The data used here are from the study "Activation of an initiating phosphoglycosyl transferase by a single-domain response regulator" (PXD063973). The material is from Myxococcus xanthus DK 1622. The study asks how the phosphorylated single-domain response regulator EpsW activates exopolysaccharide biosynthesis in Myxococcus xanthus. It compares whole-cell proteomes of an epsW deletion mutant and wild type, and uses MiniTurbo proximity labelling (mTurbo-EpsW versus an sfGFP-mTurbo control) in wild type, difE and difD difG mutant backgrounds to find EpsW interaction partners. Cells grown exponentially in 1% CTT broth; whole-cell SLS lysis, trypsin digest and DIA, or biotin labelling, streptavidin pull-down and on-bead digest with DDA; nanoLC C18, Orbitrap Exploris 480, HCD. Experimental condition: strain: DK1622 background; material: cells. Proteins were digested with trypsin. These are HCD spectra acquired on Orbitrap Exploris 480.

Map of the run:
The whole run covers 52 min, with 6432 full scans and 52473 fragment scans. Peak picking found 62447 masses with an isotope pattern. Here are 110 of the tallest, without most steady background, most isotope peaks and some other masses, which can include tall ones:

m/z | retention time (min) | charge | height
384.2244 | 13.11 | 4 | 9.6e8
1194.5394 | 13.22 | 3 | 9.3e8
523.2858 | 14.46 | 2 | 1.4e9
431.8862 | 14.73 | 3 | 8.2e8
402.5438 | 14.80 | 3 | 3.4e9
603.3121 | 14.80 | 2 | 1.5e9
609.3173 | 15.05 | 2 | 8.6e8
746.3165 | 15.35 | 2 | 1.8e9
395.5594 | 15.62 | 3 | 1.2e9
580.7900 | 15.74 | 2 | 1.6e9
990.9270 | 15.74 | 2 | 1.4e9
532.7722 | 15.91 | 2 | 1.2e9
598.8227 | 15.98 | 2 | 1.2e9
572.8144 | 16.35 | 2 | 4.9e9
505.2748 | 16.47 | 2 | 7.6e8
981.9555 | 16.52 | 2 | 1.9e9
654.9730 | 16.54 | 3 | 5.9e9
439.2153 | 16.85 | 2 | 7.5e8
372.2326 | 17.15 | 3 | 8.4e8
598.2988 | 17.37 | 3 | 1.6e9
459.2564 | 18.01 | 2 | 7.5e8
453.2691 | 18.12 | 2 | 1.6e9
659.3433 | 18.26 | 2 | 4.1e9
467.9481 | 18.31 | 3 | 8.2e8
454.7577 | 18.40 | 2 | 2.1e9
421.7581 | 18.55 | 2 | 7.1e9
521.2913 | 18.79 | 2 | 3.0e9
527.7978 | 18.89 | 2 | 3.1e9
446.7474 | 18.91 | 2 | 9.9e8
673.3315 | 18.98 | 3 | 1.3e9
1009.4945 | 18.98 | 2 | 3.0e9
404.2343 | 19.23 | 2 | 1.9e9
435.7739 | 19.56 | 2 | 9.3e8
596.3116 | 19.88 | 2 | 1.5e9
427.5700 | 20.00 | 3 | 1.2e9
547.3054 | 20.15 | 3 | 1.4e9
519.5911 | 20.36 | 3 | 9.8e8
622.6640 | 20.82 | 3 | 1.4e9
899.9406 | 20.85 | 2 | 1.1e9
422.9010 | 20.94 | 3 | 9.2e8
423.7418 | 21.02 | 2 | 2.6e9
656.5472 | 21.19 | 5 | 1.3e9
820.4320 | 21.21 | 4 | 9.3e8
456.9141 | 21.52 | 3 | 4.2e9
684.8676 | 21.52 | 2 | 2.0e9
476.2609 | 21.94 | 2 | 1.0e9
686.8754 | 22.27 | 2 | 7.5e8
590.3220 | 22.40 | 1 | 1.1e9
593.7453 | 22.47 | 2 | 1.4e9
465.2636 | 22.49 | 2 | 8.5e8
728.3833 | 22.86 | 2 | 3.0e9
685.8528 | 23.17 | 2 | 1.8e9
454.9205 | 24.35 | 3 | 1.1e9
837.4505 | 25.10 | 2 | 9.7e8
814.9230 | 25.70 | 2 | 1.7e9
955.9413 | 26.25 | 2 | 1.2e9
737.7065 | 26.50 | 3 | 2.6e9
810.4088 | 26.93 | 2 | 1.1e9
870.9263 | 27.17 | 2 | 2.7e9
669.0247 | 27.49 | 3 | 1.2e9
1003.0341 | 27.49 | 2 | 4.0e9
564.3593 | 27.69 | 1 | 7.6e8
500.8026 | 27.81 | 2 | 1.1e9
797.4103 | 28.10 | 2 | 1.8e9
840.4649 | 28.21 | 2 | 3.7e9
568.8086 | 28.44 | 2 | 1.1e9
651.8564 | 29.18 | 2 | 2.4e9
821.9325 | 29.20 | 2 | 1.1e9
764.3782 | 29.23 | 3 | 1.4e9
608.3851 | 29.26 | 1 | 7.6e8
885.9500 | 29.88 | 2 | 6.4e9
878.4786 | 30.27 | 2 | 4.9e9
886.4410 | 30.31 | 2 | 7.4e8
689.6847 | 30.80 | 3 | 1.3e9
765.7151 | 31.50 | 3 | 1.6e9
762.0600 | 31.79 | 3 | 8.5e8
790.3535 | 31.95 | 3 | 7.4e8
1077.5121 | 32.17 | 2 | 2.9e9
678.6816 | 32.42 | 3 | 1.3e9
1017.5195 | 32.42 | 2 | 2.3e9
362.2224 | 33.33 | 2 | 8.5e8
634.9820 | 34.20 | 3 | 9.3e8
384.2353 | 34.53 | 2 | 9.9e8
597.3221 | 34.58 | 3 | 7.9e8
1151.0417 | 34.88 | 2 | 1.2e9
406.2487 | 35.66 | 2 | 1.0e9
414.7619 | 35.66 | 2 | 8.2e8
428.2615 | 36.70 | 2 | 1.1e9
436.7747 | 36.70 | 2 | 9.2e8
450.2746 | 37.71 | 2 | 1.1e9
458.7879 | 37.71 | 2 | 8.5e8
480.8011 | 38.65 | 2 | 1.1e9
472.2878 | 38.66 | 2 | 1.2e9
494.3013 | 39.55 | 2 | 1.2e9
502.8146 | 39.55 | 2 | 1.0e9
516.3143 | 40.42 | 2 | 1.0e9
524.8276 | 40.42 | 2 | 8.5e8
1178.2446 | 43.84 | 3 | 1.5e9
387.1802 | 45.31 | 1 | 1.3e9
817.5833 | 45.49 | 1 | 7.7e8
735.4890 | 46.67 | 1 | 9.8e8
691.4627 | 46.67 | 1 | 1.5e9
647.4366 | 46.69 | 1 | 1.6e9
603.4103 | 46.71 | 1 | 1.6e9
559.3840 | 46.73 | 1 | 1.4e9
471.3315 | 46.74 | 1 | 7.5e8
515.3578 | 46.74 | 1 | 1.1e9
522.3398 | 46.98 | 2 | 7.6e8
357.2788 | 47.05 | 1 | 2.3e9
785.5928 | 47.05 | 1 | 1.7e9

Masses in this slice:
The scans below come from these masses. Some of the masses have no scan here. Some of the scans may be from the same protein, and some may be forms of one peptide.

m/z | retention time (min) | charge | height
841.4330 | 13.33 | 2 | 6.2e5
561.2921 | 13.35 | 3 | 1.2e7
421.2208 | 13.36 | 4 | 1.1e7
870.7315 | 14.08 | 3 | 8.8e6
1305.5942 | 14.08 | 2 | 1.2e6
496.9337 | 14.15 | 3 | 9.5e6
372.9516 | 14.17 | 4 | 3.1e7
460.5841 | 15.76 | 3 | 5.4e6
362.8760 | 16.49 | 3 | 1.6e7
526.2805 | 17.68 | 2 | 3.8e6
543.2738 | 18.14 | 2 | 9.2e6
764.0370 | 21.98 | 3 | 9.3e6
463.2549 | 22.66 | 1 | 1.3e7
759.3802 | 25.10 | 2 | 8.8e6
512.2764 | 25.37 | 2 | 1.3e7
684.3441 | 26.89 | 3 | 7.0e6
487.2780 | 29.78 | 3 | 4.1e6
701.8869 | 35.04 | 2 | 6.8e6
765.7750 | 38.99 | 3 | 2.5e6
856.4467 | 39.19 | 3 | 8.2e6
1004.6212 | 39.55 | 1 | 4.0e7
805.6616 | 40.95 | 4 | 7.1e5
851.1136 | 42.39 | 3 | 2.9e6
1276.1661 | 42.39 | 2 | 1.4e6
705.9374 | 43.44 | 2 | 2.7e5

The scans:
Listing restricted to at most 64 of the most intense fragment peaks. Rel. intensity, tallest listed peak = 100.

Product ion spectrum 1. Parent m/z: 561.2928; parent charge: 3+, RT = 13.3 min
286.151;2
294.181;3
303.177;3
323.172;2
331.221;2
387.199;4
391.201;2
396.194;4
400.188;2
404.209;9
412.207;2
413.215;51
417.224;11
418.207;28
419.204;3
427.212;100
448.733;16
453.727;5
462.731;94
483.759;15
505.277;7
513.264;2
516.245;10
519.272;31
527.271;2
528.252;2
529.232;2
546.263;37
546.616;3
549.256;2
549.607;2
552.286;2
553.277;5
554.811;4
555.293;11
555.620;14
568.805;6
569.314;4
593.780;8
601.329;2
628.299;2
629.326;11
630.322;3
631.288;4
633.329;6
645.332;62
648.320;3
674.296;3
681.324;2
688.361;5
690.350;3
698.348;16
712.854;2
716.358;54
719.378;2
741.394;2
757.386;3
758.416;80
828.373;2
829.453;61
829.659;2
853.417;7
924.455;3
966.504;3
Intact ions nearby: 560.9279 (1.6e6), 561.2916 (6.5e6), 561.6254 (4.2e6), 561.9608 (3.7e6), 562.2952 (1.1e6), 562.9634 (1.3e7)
Annotation:
303.177  y2 +QR
417.224  y3 +N
546.263  y4 +E
645.332  y5 +V
323.172  y5 2+
758.416  y6 +L
829.453  y7 +A
966.504  y8 +H
483.759  y8 2+
527.271  y9 2+ +S
712.854  y12 2+ +EEL
387.199  b3 +TRE
516.245  b4 +E
629.326  b5 +L
716.358  b6 +S
853.417  b7 +H
427.212  b7 2+
924.455  b8 +A
462.731  b8 2+
519.272  b9 2+ +L
568.805  b10 2+ +V
633.329  b11 2+ +E
690.350  b12 2+ +N
286.151  y2-NH3
528.252  y4-H2O
529.232  y4-NH3
628.299  y5-NH3
741.394  y6-NH3
698.348  b6-H2O
418.207  b7-H2O 2+
453.727  b8-H2O 2+
601.329  a5
688.361  a6
555.293  parent-H2O 3+
555.620  parent-NH3 3+
Proposed sequence: TREELSHALVENQR
ID confidence: firm

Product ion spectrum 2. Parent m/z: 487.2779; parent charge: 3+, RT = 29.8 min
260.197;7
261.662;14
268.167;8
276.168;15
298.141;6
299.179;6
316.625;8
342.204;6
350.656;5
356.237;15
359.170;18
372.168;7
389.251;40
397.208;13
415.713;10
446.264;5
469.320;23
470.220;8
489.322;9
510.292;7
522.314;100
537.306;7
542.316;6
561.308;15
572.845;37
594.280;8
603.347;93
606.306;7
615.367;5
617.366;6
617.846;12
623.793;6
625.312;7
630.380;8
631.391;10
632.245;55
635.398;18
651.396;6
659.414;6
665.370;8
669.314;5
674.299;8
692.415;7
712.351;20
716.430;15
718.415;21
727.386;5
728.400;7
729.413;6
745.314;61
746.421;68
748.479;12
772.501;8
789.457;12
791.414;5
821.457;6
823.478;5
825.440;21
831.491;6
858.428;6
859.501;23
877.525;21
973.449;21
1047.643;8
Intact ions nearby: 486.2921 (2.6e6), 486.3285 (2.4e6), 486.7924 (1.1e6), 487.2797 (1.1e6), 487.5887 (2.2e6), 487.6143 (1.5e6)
Annotation:
522.314  y4
261.662  y4 2+
635.398  y5 +L
748.479  y6 +L
877.525  y7 +E
1047.643  y9 +GL
572.845  y10 2+ +P
470.220  b5
712.351  b7 +LE
825.440  b8 +L
859.501  y7-H2O
665.370  y12-NH3 2+
298.141  b3-H2O
268.167  internal PGL
397.208  internal PGLE
510.292  internal PGLEL
Proposed sequence: LSDPGLELLPIHR
ID confidence: firm

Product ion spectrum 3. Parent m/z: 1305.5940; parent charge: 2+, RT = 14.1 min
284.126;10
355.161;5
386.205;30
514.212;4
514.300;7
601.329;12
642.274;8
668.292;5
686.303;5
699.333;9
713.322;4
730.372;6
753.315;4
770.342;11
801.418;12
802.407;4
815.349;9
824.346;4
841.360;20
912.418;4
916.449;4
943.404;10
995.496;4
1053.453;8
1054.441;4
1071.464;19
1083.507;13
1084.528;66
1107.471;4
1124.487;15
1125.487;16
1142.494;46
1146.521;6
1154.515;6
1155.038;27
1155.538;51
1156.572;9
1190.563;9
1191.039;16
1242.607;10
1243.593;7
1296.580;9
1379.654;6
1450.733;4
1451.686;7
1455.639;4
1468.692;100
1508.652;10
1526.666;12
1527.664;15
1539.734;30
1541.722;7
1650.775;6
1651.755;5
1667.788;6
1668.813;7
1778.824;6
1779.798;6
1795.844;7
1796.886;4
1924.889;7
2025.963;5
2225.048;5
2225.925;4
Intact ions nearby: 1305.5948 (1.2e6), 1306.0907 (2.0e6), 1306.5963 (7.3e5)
Annotation:
386.205  y4
514.300  y5 +K
601.329  y6 +S
730.372  y7 +E
801.418  y8 +A
916.449  y9 +D
1084.528  y11 +PA
1242.607  y13 +SA
1468.692  y15 +PE
1539.734  y16 +A
1667.788  y17 +Q
1795.844  y18 +Q
1924.889  y19 +E
2025.963  y20 +T
1155.038  y23 2+ +PAD
1190.563  y24 2+ +A
686.303  b7
815.349  b8 +E
943.404  b9 +Q
1071.464  b10 +Q
1142.494  b11 +A
1455.639  b14 +PES
1526.666  b15 +A
1451.686  y15-NH3
1650.775  y17-NH3
1778.824  y18-NH3
1146.521  y23-NH3 2+
284.126  b3-H2O
668.292  b7-H2O
1053.453  b10-H2O
1054.441  b10-NH3
1124.487  b11-H2O
1125.487  b11-NH3
1508.652  b15-H2O
1296.580  parent-H2O 2+
355.161  internal APAD
642.274  internal PADTEQ
1155.538  y23 2+ iso1
1527.664  b15 iso1
Proposed sequence: TEAPADTEQQAPESAPADAESKPAQA
ID confidence: firm

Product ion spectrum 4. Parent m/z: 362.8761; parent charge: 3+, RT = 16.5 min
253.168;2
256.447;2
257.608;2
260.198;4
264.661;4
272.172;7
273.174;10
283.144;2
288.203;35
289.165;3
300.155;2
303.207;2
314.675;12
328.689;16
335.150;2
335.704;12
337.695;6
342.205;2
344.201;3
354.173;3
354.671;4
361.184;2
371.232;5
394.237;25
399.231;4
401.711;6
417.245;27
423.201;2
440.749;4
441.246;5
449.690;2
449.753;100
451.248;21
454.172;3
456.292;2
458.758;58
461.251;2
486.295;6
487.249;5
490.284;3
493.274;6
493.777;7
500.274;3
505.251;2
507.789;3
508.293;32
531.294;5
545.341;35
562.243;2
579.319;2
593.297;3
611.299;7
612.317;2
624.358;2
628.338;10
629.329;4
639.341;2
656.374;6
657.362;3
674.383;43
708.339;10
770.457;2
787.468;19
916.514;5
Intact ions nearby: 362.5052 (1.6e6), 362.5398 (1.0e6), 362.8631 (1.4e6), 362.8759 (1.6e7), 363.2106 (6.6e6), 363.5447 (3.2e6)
Annotation:
288.203  y2 +LR
417.245  y3 +E
545.341  y4 +K
273.174  y4 2+
674.383  y5 +E
337.695  y5 2+
787.468  y6 +L
394.237  y6 2+
916.514  y7 +E
458.758  y7 2+
508.293  y8 2+ +V
300.155  b3 +AVE
399.231  y3-H2O
264.661  y4-NH3 2+
656.374  y5-H2O
657.362  y5-NH3
328.689  y5-H2O 2+
449.753  y7-H2O 2+
342.205  internal VEL
371.232  internal LEK
500.274  internal ELEK
Proposed sequence: AVELEKELR
ID confidence: firm

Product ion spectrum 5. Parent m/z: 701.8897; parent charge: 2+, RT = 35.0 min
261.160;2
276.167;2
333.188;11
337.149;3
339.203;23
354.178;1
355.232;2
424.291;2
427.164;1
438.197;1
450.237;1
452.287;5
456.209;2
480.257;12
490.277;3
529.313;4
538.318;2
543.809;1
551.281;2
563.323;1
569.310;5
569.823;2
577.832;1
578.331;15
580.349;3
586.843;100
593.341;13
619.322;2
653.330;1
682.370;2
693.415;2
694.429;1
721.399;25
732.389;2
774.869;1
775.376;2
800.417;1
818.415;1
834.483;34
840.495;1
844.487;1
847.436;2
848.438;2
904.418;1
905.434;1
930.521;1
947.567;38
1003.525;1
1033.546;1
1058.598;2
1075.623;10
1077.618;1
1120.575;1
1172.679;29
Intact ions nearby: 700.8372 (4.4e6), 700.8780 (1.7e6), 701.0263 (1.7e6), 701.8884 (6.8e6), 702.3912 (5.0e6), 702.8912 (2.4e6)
Annotation:
276.167  y2 +TR
333.188  y3 +G
480.257  y4 +F
593.341  y5 +L
721.399  y6 +Q
834.483  y7 +L
947.567  y8 +L
1075.623  y9 +Q
538.318  y9 2+
1172.679  y10 +P
586.843  y10 2+
456.209  b4
1058.598  y9-NH3
529.313  y9-H2O 2+
577.832  y10-H2O 2+
578.331  y10-NH3 2+
438.197  b4-H2O
551.281  b5-H2O
261.160  internal LF
339.203  internal PQL
355.232  internal QLL
452.287  internal PQLL
580.349  internal PQLLQ
Proposed sequence: TEPQLLQLFGTR
ID confidence: firm

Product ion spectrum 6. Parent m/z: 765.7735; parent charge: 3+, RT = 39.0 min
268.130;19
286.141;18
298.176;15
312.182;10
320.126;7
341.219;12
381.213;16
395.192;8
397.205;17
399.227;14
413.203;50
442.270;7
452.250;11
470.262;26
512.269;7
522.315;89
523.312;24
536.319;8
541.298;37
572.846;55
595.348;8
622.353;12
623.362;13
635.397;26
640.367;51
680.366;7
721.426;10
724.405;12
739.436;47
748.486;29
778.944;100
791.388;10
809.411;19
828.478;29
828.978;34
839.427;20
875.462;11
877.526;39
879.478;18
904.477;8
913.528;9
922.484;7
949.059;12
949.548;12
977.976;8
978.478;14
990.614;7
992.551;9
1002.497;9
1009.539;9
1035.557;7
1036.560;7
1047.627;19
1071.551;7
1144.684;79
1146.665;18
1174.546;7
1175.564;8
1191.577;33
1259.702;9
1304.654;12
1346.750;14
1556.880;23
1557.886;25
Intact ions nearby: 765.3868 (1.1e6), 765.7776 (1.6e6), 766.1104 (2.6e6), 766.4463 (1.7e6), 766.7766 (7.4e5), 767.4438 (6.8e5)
Against scan 2, the neutral mass is about 835.49 Da heavier. Recurring here: scan 2's y4, y5, y6, y7, y9 and y10 2+.
Annotation:
312.182  y2 +HR
522.315  y4 +PI
635.397  y5 +L
748.486  y6 +L
877.526  y7 +E
990.614  y8 +L
1047.627  y9 +G
1144.684  y10 +P
572.846  y10 2+
1259.702  y11 +D
1346.750  y12 +S
1556.880  y14 +PL
778.944  y14 2+
828.478  y15 2+ +V
913.528  y17 2+ +AV
949.059  y18 2+ +A
286.141  b3 +SPT
399.227  b4 +L
470.262  b5 +A
541.298  b6 +A
640.367  b7 +V
739.436  b8 +V
268.130  b3-H2O
381.213  b4-H2O
452.250  b5-H2O
622.353  b7-H2O
721.426  b8-H2O
442.270  a5
298.176  internal PLS
341.219  internal AAVV
397.205  internal PGLE
413.203  internal PLSD
828.978  y15 2+ iso1
1557.886  y14 iso1
Proposed sequence: SPTLAAVVPLSDPGLELLPIHR
ID confidence: firm
Probably co-isolated: AILAHPEFIEGDYDTSFLTR (3+), giving y4 536.319, y7 839.427, b8 879.478, b9 992.551, y8 1002.497, y10 1174.546

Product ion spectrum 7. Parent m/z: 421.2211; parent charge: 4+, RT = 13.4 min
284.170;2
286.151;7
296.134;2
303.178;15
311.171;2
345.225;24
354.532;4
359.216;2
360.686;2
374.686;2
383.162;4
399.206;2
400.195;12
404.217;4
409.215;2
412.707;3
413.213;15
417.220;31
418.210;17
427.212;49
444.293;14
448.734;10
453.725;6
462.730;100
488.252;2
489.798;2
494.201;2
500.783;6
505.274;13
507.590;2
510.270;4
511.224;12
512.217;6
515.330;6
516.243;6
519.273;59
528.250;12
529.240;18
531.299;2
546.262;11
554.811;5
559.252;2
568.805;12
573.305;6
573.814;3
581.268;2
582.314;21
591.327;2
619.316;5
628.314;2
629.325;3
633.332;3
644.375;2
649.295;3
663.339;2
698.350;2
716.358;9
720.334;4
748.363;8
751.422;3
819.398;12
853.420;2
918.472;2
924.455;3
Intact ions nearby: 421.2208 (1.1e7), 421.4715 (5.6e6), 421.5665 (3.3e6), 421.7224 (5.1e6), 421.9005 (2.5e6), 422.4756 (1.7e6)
The same neutral mass as scan 1, in a different charge state and at about the same time. Shared peaks include that scan's b8, b8 2+, b9 2+, b10 2+, b11 2+, y2, y3 and y4.
Annotation:
303.178  y2 +QR
417.220  y3 +N
546.262  y4 +E
516.243  b4
629.325  b5 +L
716.358  b6 +S
853.420  b7 +H
427.212  b7 2+
924.455  b8 +A
462.730  b8 2+
519.273  b9 2+ +L
568.805  b10 2+ +V
633.332  b11 2+ +E
286.151  y2-NH3
400.195  y3-NH3
528.250  y4-H2O
529.240  y4-NH3
698.350  b6-H2O
418.210  b7-H2O 2+
453.725  b8-H2O 2+
510.270  b9-H2O 2+
296.134  internal SHA
Proposed sequence: TREELSHALVENQR
ID confidence: firm
Probably co-isolated: VYRAEEAVVAR (3+), giving y3 345.225, y4 444.293, y5 515.330, b5 619.316, y6 644.375, b6 748.363, b7 819.398, b8 918.472

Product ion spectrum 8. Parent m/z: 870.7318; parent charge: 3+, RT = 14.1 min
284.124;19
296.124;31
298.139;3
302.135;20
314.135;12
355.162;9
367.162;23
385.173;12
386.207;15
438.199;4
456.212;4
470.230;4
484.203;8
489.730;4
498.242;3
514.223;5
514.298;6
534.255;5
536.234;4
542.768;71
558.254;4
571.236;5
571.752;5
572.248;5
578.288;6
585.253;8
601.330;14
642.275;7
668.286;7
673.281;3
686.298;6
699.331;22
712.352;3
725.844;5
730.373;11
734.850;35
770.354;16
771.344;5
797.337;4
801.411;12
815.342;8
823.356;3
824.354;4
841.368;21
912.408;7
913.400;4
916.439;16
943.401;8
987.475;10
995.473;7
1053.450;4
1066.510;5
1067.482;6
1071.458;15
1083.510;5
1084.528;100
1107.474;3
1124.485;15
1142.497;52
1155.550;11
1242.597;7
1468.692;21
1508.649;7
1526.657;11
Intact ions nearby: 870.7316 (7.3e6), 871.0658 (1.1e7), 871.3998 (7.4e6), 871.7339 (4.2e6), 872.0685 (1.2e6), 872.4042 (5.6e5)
Same neutral mass as scan 3, in a different charge state and at about the same time. The peaks in common include scan 3's y5, y6, y7, y8, y9, y11, y13 and y15.
Annotation:
386.207  y4
514.298  y5 +K
601.330  y6 +S
730.373  y7 +E
801.411  y8 +A
916.439  y9 +D
987.475  y10 +A
1084.528  y11 +P
542.768  y11 2+
578.288  y12 2+ +A
1242.597  y13 +S
1468.692  y15 +PE
734.850  y15 2+
770.354  y23 3+
302.135  b3 +TEA
585.253  b6 +PAD
686.298  b7 +T
815.342  b8 +E
943.401  b9 +Q
1071.458  b10 +Q
1142.497  b11 +A
1526.657  b15
1066.510  y11-H2O
534.255  y11-NH3 2+
725.844  y15-H2O 2+
284.124  b3-H2O
668.286  b7-H2O
797.337  b8-H2O
1053.450  b10-H2O
1124.485  b11-H2O
1508.649  b15-H2O
296.124  internal PES-H2O
298.139  internal EAP
314.135  internal PES
355.162  internal APAD
385.173  internal PADT
484.203  internal PADAE
571.236  internal PADAES
642.275  internal PADTEQ
Proposed sequence: TEAPADTEQQAPESAPADAESKPAQA
ID confidence: firm

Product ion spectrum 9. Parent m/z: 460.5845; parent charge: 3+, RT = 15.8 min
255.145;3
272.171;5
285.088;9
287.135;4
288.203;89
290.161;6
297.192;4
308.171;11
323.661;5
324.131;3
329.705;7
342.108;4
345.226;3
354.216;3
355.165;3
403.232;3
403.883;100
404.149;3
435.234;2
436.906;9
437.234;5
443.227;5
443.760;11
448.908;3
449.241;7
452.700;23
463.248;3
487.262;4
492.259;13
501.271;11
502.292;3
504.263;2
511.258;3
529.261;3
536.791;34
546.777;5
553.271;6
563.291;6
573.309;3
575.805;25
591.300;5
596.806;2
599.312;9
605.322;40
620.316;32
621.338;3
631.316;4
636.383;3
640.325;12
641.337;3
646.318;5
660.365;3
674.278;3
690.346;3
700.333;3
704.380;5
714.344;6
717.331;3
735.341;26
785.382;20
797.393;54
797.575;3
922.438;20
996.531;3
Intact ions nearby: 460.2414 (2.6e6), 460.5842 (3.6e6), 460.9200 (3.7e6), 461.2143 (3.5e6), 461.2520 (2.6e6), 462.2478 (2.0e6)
Annotation:
288.203  y2 +IR
403.232  y3 +D
502.292  y4 +V
329.705  y5 2+ +R
443.760  y7 2+ +ID
501.271  y8 2+ +D
536.791  y9 2+ +A
605.322  y10 2+ +H
403.883  y10 3+
436.906  y11 3+ +V
308.171  b3 +AVH
546.777  b10 2+
492.259  y8-H2O 2+
596.806  y10-NH3 2+
290.161  b3-H2O
324.131  internal HAD
Proposed sequence: AVHADIDRVDIR
ID confidence: firm

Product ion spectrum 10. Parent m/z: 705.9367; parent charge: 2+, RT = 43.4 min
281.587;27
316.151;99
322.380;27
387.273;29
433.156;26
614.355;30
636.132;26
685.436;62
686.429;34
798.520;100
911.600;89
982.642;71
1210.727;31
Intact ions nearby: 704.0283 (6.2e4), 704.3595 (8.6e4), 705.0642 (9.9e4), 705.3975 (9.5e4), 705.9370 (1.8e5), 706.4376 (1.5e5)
Annotation:
387.273  y3 +VLR
685.436  y6 +NAL
798.520  y7 +L
911.600  y8 +L
982.642  y9 +A
316.151  b3 +SLD
Proposed sequence: SLDLALLNALVLR
ID confidence: firm

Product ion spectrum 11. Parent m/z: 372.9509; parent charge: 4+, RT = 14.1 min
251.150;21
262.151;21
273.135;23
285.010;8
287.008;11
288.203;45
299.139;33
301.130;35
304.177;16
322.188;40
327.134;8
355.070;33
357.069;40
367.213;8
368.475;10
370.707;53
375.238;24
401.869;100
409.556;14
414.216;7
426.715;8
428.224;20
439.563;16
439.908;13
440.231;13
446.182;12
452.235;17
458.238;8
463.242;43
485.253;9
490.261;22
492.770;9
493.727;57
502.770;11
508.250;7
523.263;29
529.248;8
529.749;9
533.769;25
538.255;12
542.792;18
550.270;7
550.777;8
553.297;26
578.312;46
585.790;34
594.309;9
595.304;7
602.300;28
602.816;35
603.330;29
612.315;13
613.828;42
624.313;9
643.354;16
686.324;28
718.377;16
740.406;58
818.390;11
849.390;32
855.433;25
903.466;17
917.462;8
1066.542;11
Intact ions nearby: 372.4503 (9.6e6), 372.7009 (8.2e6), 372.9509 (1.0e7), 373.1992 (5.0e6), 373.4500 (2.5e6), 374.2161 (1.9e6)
Annotation:
262.151  y2 +SR
375.238  y3 +L
490.261  y4 +D
718.377  y6 +DL
855.433  y7 +H
428.224  y7 2+
542.792  y9 2+ +TK
578.312  y10 2+ +A
613.828  y11 2+ +A
409.556  y11 3+
Proposed sequence: VYAATKHDLDLSR
ID confidence: firm

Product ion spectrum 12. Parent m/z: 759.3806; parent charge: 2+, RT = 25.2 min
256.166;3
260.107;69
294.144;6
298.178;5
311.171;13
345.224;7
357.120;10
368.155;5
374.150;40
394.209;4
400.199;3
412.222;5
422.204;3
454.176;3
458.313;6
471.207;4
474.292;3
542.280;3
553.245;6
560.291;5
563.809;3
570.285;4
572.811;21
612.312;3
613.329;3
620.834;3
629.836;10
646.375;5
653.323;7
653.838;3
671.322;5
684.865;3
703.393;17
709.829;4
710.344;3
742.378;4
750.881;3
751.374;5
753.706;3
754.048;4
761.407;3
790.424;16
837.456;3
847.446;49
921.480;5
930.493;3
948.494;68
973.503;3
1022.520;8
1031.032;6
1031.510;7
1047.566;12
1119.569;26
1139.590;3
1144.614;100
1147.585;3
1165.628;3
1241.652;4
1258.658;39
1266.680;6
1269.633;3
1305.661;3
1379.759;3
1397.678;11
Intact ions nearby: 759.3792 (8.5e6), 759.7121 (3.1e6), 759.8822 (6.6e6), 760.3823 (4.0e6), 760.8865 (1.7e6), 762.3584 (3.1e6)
Annotation:
345.224  y3 +IGR
458.313  y4 +L
646.375  y6 +GM
703.393  y7 +G
790.424  y8 +S
847.446  y9 +G
948.494  y10 +T
1047.566  y11 +V
1144.614  y12 +P
572.811  y12 2+
1258.658  y13 +N
629.836  y13 2+
260.107  b2 +MQ
374.150  b3 +N
471.207  b4 +P
671.322  b6 +VT
563.809  y12-H2O 2+
620.834  y13-H2O 2+
357.120  b3-NH3
454.176  b4-NH3
553.245  b5-NH3
298.178  internal PVT
311.171  internal NPV
412.222  internal NPVT
Proposed sequence: MQNPVTGSGGMLIGR
ID confidence: firm

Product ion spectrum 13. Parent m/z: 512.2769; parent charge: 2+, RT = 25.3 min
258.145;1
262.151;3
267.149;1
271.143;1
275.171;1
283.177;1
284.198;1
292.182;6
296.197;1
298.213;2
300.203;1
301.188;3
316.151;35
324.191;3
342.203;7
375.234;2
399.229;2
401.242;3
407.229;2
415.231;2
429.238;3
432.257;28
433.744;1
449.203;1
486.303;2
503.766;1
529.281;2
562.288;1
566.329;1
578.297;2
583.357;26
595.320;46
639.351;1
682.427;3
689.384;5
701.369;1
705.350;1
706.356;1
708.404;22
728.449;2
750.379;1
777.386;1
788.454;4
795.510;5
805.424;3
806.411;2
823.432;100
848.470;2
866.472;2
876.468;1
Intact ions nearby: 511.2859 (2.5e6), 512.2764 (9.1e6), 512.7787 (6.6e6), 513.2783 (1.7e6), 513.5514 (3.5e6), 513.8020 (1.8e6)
Annotation:
262.151  y2 +SR
375.234  y3 +L
432.257  y4 +G
595.320  y5 +Y
708.404  y6 +L
823.432  y7 +D
316.151  b3 +SID
429.238  b4 +L
415.231  y4-NH3
578.297  y5-NH3
805.424  y7-H2O
806.411  y7-NH3
401.242  a4
503.766  parent-NH3 2+
258.145  internal GLS
449.203  internal DLYG
Proposed sequence: SIDLYGLSR
ID confidence: firm
Probably co-isolated: EVLVPPTLR (2+), giving b3 342.203, y4 486.303, y5 583.357, y6 682.427, y7 795.510

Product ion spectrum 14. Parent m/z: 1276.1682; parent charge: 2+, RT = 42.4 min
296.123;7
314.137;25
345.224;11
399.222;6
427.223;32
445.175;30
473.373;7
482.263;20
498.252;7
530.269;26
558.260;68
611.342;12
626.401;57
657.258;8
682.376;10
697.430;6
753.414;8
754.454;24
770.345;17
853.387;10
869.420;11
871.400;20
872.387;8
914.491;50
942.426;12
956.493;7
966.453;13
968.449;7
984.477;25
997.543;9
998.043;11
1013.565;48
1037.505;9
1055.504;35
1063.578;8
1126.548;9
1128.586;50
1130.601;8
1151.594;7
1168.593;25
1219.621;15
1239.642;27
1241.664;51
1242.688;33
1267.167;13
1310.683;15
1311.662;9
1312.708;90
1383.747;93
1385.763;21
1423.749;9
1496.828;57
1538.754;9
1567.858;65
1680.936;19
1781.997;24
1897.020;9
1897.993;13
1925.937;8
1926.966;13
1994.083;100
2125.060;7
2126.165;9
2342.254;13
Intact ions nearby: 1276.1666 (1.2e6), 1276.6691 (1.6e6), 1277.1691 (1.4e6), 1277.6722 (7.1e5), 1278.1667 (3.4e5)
Annotation:
345.224  y3 +VAR
626.401  y6 +PAL
697.430  y7 +A
754.454  y8 +G
914.491  y9 +C(cam)
1013.565  y10 +V
1128.586  y11 +D
1241.664  y12 +L
1312.708  y13 +A
1383.747  y14 +A
1496.828  y15 +L
1567.858  y16 +A
1680.936  y17 +L
1781.997  y18 +T
1897.020  y19 +D
1994.083  y20 +P
997.543  y20 2+
1219.621  y24 2+
427.223  b4
558.260  b5 +M
770.345  b7 +PD
871.400  b8 +T
984.477  b9 +L
1055.504  b10 +A
1168.593  b11 +L
1239.642  b12 +A
1310.683  b13 +A
1423.749  b14 +L
1538.754  b15 +D
1925.937  b19
853.387  b8-H2O
966.453  b9-H2O
1037.505  b10-H2O
399.222  a4
530.269  a5
1267.167  parent-H2O 2+
296.123  internal PTD-H2O
314.137  internal PTD
445.175  internal PTDM
611.342  internal PDTLAL
657.258  internal PTDMPD
998.043  y20 2+ iso1
Proposed sequence: LPTDMPDTLALAALDVC(cam)GAPALVAR
ID confidence: firm

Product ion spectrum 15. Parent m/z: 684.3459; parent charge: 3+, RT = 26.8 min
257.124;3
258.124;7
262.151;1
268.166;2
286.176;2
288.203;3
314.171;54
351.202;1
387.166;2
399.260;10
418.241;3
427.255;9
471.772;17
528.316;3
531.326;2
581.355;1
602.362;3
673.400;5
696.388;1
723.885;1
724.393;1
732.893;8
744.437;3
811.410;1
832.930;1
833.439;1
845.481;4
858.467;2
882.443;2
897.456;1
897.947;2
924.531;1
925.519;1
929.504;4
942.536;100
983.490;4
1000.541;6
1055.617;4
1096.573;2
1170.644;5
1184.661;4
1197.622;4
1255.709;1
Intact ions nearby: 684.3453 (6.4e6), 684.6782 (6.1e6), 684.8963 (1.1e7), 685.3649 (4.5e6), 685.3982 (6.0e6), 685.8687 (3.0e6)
Annotation:
288.203  y2 +LR
581.355  y5 +HGV
811.410  y7 +DD
882.443  y8 +A
983.490  y9 +T
1096.573  y10 +L
1197.622  y11 +T
732.893  y14 2+ +PAV
832.930  y16 2+ +AE
897.456  y17 2+ +E
258.124  b2 +AW
387.166  b3 +E
723.885  y14-H2O 2+
724.393  y14-H2O 2+ iso1
833.439  y16 2+ iso1
Proposed sequence: AWEAEPAVTLTADDHGVLR
ID confidence: good

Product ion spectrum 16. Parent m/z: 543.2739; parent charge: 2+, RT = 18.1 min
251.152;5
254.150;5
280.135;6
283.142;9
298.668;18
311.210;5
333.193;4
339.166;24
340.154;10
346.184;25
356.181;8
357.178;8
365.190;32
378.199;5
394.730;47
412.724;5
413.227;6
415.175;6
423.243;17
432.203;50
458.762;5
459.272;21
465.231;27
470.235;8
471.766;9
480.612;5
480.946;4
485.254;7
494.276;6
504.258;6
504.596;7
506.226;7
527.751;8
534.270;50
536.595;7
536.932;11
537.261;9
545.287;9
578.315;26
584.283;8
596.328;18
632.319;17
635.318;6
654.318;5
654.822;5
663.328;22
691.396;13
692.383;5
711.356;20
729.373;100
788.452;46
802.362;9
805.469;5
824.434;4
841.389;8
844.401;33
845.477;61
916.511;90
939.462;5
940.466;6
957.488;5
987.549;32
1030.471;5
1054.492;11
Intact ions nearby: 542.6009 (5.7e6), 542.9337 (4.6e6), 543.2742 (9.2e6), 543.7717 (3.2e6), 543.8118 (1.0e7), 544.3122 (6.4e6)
Annotation:
432.203  y3 +PC(cam)R
545.287  y4 +L
632.319  y5 +S
729.373  y6 +P
365.190  y6 2+
844.401  y7 +D
957.488  y8 +L
357.178  b3 +QLD
415.175  y3-NH3
711.356  y6-H2O
356.181  y6-H2O 2+
470.235  y8-H2O 2+
339.166  b3-H2O
340.154  b3-NH3
534.270  parent-H2O 2+
Proposed sequence: QLDPSLPC(cam)R
ID confidence: firm
Probably co-isolated: VAAGPLLSSSGK (2+), giving y4 378.199, y5 465.231, y6 578.315, y7 691.396, y8 788.452, y9 845.477, y10 916.511, y11 987.549

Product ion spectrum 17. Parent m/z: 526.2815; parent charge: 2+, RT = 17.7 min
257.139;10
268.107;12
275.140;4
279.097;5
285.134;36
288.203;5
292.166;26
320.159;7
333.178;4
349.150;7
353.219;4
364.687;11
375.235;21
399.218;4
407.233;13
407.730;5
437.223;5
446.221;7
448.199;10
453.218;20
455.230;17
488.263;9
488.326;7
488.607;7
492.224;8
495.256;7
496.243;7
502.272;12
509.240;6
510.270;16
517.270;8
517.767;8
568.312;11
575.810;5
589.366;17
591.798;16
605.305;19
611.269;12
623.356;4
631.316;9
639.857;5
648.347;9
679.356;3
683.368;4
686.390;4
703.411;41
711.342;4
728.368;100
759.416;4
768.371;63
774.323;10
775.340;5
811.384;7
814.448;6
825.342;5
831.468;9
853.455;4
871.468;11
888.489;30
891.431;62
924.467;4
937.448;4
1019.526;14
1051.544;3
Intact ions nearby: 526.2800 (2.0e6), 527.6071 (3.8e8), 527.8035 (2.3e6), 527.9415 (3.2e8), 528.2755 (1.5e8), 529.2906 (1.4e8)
Annotation:
288.203  y2 +LR
375.235  y3 +S
589.366  y5 +TL
703.411  y6 +N
831.468  y7 +Q
888.489  y8 +G
349.150  b3 +YGQ
814.448  y7-NH3
407.233  y7-H2O 2+
871.468  y8-NH3
517.270  parent-H2O 2+
517.767  parent-NH3 2+
Proposed sequence: YGQNTLSLR
ID confidence: firm

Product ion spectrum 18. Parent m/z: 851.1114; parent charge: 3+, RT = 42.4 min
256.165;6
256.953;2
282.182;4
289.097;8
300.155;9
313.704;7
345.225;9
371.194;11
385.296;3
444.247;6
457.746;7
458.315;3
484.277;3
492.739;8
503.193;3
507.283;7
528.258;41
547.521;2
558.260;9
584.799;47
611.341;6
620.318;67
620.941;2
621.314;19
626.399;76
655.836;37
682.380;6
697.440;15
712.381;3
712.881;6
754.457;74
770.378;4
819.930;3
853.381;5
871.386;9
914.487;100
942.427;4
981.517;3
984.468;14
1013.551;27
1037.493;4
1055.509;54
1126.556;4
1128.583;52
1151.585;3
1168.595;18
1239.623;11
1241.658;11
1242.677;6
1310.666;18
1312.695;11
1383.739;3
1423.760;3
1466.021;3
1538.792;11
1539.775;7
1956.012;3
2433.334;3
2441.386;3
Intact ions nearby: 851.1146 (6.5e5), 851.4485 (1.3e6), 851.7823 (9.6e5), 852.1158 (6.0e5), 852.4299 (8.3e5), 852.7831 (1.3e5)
Same neutral mass as scan 14, at another charge and at about the same time. Recurring here: that scan's y7, y8, y9, y10, y11, y12, y13 and y14.
Annotation:
345.225  y3 +VAR
458.315  y4 +L
626.399  y6 +PA
313.704  y6 2+
697.440  y7 +A
754.457  y8 +G
914.487  y9 +C(cam)
457.746  y9 2+
1013.551  y10 +V
507.283  y10 2+
1128.583  y11 +D
1241.658  y12 +L
1312.695  y13 +A
1383.739  y14 +A
558.260  b5
871.386  b8 +PDT
984.468  b9 +L
1055.509  b10 +A
1168.595  b11 +L
1239.623  b12 +A
1310.666  b13 +A
1423.760  b14 +L
1538.792  b15 +D
853.381  b8-H2O
1037.493  b10-H2O
256.165  internal ALA
282.182  internal PAL
289.097  internal C(cam)GA
300.155  internal ALD
371.194  internal AALD
611.341  internal PDTLAL
Proposed sequence: LPTDMPDTLALAALDVC(cam)GAPALVAR
ID confidence: firm

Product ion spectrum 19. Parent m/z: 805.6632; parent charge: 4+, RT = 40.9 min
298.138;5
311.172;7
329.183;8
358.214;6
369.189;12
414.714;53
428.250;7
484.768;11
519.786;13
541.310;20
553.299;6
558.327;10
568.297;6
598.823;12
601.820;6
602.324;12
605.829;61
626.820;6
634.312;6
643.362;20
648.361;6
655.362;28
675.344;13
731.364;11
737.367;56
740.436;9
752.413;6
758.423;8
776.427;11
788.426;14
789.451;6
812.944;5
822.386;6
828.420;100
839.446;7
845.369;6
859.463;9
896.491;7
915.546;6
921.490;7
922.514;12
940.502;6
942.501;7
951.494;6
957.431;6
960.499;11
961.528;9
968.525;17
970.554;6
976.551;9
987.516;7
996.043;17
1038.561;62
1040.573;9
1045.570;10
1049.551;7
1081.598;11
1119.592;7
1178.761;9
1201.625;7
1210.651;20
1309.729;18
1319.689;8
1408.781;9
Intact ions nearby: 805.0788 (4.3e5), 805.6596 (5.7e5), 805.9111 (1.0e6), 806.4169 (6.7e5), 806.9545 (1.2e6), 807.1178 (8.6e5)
Annotation: none made
Proposed sequence: unassigned

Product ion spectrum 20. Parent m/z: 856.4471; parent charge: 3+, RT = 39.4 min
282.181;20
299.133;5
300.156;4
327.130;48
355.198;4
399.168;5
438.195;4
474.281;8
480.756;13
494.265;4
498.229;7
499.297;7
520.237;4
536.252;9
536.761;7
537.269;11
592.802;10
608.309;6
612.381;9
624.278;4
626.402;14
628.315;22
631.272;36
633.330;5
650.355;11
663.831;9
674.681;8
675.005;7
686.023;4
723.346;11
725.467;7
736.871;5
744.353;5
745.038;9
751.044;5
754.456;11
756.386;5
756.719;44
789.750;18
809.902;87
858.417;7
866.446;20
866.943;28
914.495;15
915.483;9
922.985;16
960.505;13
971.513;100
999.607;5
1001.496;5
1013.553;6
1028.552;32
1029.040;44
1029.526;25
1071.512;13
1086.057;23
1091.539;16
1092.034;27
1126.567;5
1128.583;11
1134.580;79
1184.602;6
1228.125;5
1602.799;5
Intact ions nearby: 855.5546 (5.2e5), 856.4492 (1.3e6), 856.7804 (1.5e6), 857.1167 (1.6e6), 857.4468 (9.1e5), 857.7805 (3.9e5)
Relative to scan 14, this peptide measures about 16.00 Da heavier. The peaks in common include that scan's y6, y8, y9, y10 and y11. Shifted by that mass: scan 14's b10 to 1071.512, b11 to 1184.602.
Annotation:
626.402  y6
754.456  y8 +GA
914.495  y9 +C(cam)
1013.553  y10 +V
1128.583  y11 +D
1071.512  b10
1184.602  b11 +L
Proposed sequence: LPTDM(ox)PDTLALAALDVC(cam)GAPALVAR
ID confidence: good
Alternatives: LSVPDNPIIPFIEGDGTGRDIWR [speculative]
More than one peptide fits the precursor and some of the fragments.

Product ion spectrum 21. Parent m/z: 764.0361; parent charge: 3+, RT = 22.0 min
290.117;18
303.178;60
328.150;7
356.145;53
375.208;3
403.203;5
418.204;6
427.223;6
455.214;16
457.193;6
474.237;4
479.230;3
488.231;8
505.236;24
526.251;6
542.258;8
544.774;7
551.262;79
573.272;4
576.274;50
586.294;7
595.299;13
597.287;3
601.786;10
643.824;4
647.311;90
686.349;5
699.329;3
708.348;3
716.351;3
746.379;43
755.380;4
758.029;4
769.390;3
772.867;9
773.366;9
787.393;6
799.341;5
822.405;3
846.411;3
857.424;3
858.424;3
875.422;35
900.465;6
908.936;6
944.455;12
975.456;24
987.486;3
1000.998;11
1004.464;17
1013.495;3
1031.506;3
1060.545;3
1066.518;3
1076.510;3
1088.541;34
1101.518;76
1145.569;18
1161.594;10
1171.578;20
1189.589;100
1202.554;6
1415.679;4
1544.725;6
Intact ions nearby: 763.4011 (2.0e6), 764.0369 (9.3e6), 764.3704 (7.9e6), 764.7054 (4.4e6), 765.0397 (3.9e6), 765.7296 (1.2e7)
Annotation:
303.178  y2 +QR
418.204  y3 +D
505.236  y4 +S
576.274  y5 +A
647.311  y6 +A
746.379  y7 +V
875.422  y8 +E
1004.464  y9 +E
1101.518  y10 +P
551.262  y10 2+
1202.554  y11 +T
601.786  y11 2+
773.366  y14 2+ +TEL
908.936  y16 2+ +DR
944.455  y17 2+ +A
1000.998  y18 2+ +L
1066.518  y19 2+ +M
290.117  b3 +TGM
403.203  b4 +L
474.237  b5 +A
846.411  b8 +DRT
975.456  b9 +E
488.231  b9 2+
1088.541  b10 +L
544.774  b10 2+
1189.589  b11 +T
595.299  b11 2+
643.824  b12 2+ +P
1415.679  b13 +E
708.348  b13 2+
1544.725  b14 +E
772.867  b14 2+
822.405  b15 2+ +V
542.258  y10-H2O 2+
479.230  b9-H2O 2+
1171.578  b11-H2O
586.294  b11-H2O 2+
375.208  a4
1060.545  a10
1161.594  a11
758.029  parent-H2O 3+
328.150  internal TPE
356.145  internal PEE
455.214  internal PEEV
457.193  internal TPEE
526.251  internal PEEVA
597.287  internal PEEVAA
Proposed sequence: TGMLADRTELTPEEVAASDQR
ID confidence: firm

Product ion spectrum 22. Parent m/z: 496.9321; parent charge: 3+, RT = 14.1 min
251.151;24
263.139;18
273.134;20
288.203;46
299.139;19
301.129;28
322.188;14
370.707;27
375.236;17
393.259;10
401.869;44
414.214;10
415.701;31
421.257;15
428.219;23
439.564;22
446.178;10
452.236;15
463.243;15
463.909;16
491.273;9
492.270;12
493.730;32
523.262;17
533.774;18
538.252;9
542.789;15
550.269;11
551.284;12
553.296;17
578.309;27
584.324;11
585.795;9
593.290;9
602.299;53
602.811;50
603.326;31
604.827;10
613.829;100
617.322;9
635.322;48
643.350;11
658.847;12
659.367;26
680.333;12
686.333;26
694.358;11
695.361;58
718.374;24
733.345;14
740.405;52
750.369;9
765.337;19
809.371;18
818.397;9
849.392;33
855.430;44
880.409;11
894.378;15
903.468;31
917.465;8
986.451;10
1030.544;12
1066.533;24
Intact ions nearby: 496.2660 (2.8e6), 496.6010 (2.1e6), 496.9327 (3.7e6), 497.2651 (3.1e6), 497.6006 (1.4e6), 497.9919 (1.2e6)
The same neutral mass as scan 11, at another charge and at about the same time. Shared peaks include scan 11's y3, y6, y7, y7 2+, y9 2+, y10 2+ and y11 2+.
Annotation:
375.236  y3 +LSR
718.374  y6 +DLD
855.430  y7 +H
428.219  y7 2+
492.270  y8 2+ +K
542.789  y9 2+ +T
578.309  y10 2+ +A
613.829  y11 2+ +A
695.361  y12 2+ +Y
463.909  y12 3+
263.139  b2 +VY
604.827  y11-H2O 2+
617.322  b6-NH3
Proposed sequence: VYAATKHDLDLSR
ID confidence: firm
Probably co-isolated: VAIHYYPPRGDAK (3+), giving b4 421.257, y6 643.350, y7 740.405, y8 903.468, y9 1066.533

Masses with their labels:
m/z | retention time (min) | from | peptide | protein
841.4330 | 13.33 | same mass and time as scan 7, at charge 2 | TREELSHALVENQR | Membrane protein (Q1D2E0)
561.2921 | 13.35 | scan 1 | TREELSHALVENQR | Membrane protein (Q1D2E0)
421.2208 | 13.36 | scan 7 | TREELSHALVENQR | Membrane protein (Q1D2E0)
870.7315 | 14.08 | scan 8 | TEAPADTEQQAPESAPADAESKPAQA | Membrane protein (Q1D2E0)
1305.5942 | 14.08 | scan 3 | TEAPADTEQQAPESAPADAESKPAQA | Membrane protein (Q1D2E0)
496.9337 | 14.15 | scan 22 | VYAATKHDLDLSR | Membrane protein (Q1D2E0)
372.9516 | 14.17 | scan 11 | VYAATKHDLDLSR | Membrane protein (Q1D2E0)
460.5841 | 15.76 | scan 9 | AVHADIDRVDIR | L-erythro-3,5-diaminohexanoate dehydrogenase N-terminal domain-containing protein (Q1D459)
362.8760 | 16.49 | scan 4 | AVELEKELR | Membrane protein (Q1D2E0)
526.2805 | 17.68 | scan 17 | YGQNTLSLR | DUF1015 domain-containing protein (Q1D4W5)
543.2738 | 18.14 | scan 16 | QLDPSLPC(cam)R | L-erythro-3,5-diaminohexanoate dehydrogenase N-terminal domain-containing protein (Q1D459)
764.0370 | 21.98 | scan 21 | TGMLADRTELTPEEVAASDQR | Membrane protein (Q1D2E0)
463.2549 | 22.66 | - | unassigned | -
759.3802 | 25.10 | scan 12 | MQNPVTGSGGMLIGR | L-erythro-3,5-diaminohexanoate dehydrogenase N-terminal domain-containing protein (Q1D459)
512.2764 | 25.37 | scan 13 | SIDLYGLSR | L-erythro-3,5-diaminohexanoate dehydrogenase N-terminal domain-containing protein (Q1D459)
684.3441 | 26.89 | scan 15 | AWEAEPAVTLTADDHGVLR | DUF1015 domain-containing protein (Q1D4W5)
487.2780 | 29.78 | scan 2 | LSDPGLELLPIHR | DUF1015 domain-containing protein (Q1D4W5)
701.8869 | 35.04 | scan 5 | TEPQLLQLFGTR | L-erythro-3,5-diaminohexanoate dehydrogenase N-terminal domain-containing protein (Q1D459)
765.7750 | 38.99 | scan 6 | SPTLAAVVPLSDPGLELLPIHR | DUF1015 domain-containing protein (Q1D4W5)
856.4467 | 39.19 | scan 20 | LPTDM(ox)PDTLALAALDVC(cam)GAPALVAR | L-erythro-3,5-diaminohexanoate dehydrogenase N-terminal domain-containing protein (Q1D459)
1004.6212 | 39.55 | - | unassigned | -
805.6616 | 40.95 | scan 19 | unassigned | -
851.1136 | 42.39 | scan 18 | LPTDMPDTLALAALDVC(cam)GAPALVAR | L-erythro-3,5-diaminohexanoate dehydrogenase N-terminal domain-containing protein (Q1D459)
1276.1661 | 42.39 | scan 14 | LPTDMPDTLALAALDVC(cam)GAPALVAR | L-erythro-3,5-diaminohexanoate dehydrogenase N-terminal domain-containing protein (Q1D459)
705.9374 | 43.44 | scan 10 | SLDLALLNALVLR | DUF1015 domain-containing protein (Q1D4W5)

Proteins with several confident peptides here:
- Scans 1, 3, 4, 7, 8, 11, 21 and 22: 5 peptides of Membrane protein (MXAN_5028, Q1D2E0). These scans cover residues 116-129, 215-223, 235-247, 278-298 and 317-342 of its 342 residues.
- Scans 2, 6, 10, 15 and 17: 5 peptides of DUF1015 domain-containing protein (MXAN_4133, Q1D4W5). These scans cover residues 120-138, 156-164, 194-215 and 302-314 of its 394 residues.
- Scans 5, 9, 12, 13, 14, 16, 18 and 20: 6 peptides of L-erythro-3,5-diaminohexanoate dehydrogenase N-terminal domain-containing protein (MXAN_4391, Q1D459). These scans cover residues 2-10, 24-32, 78-92, 130-141, 155-179 and 330-341 of its 343 residues.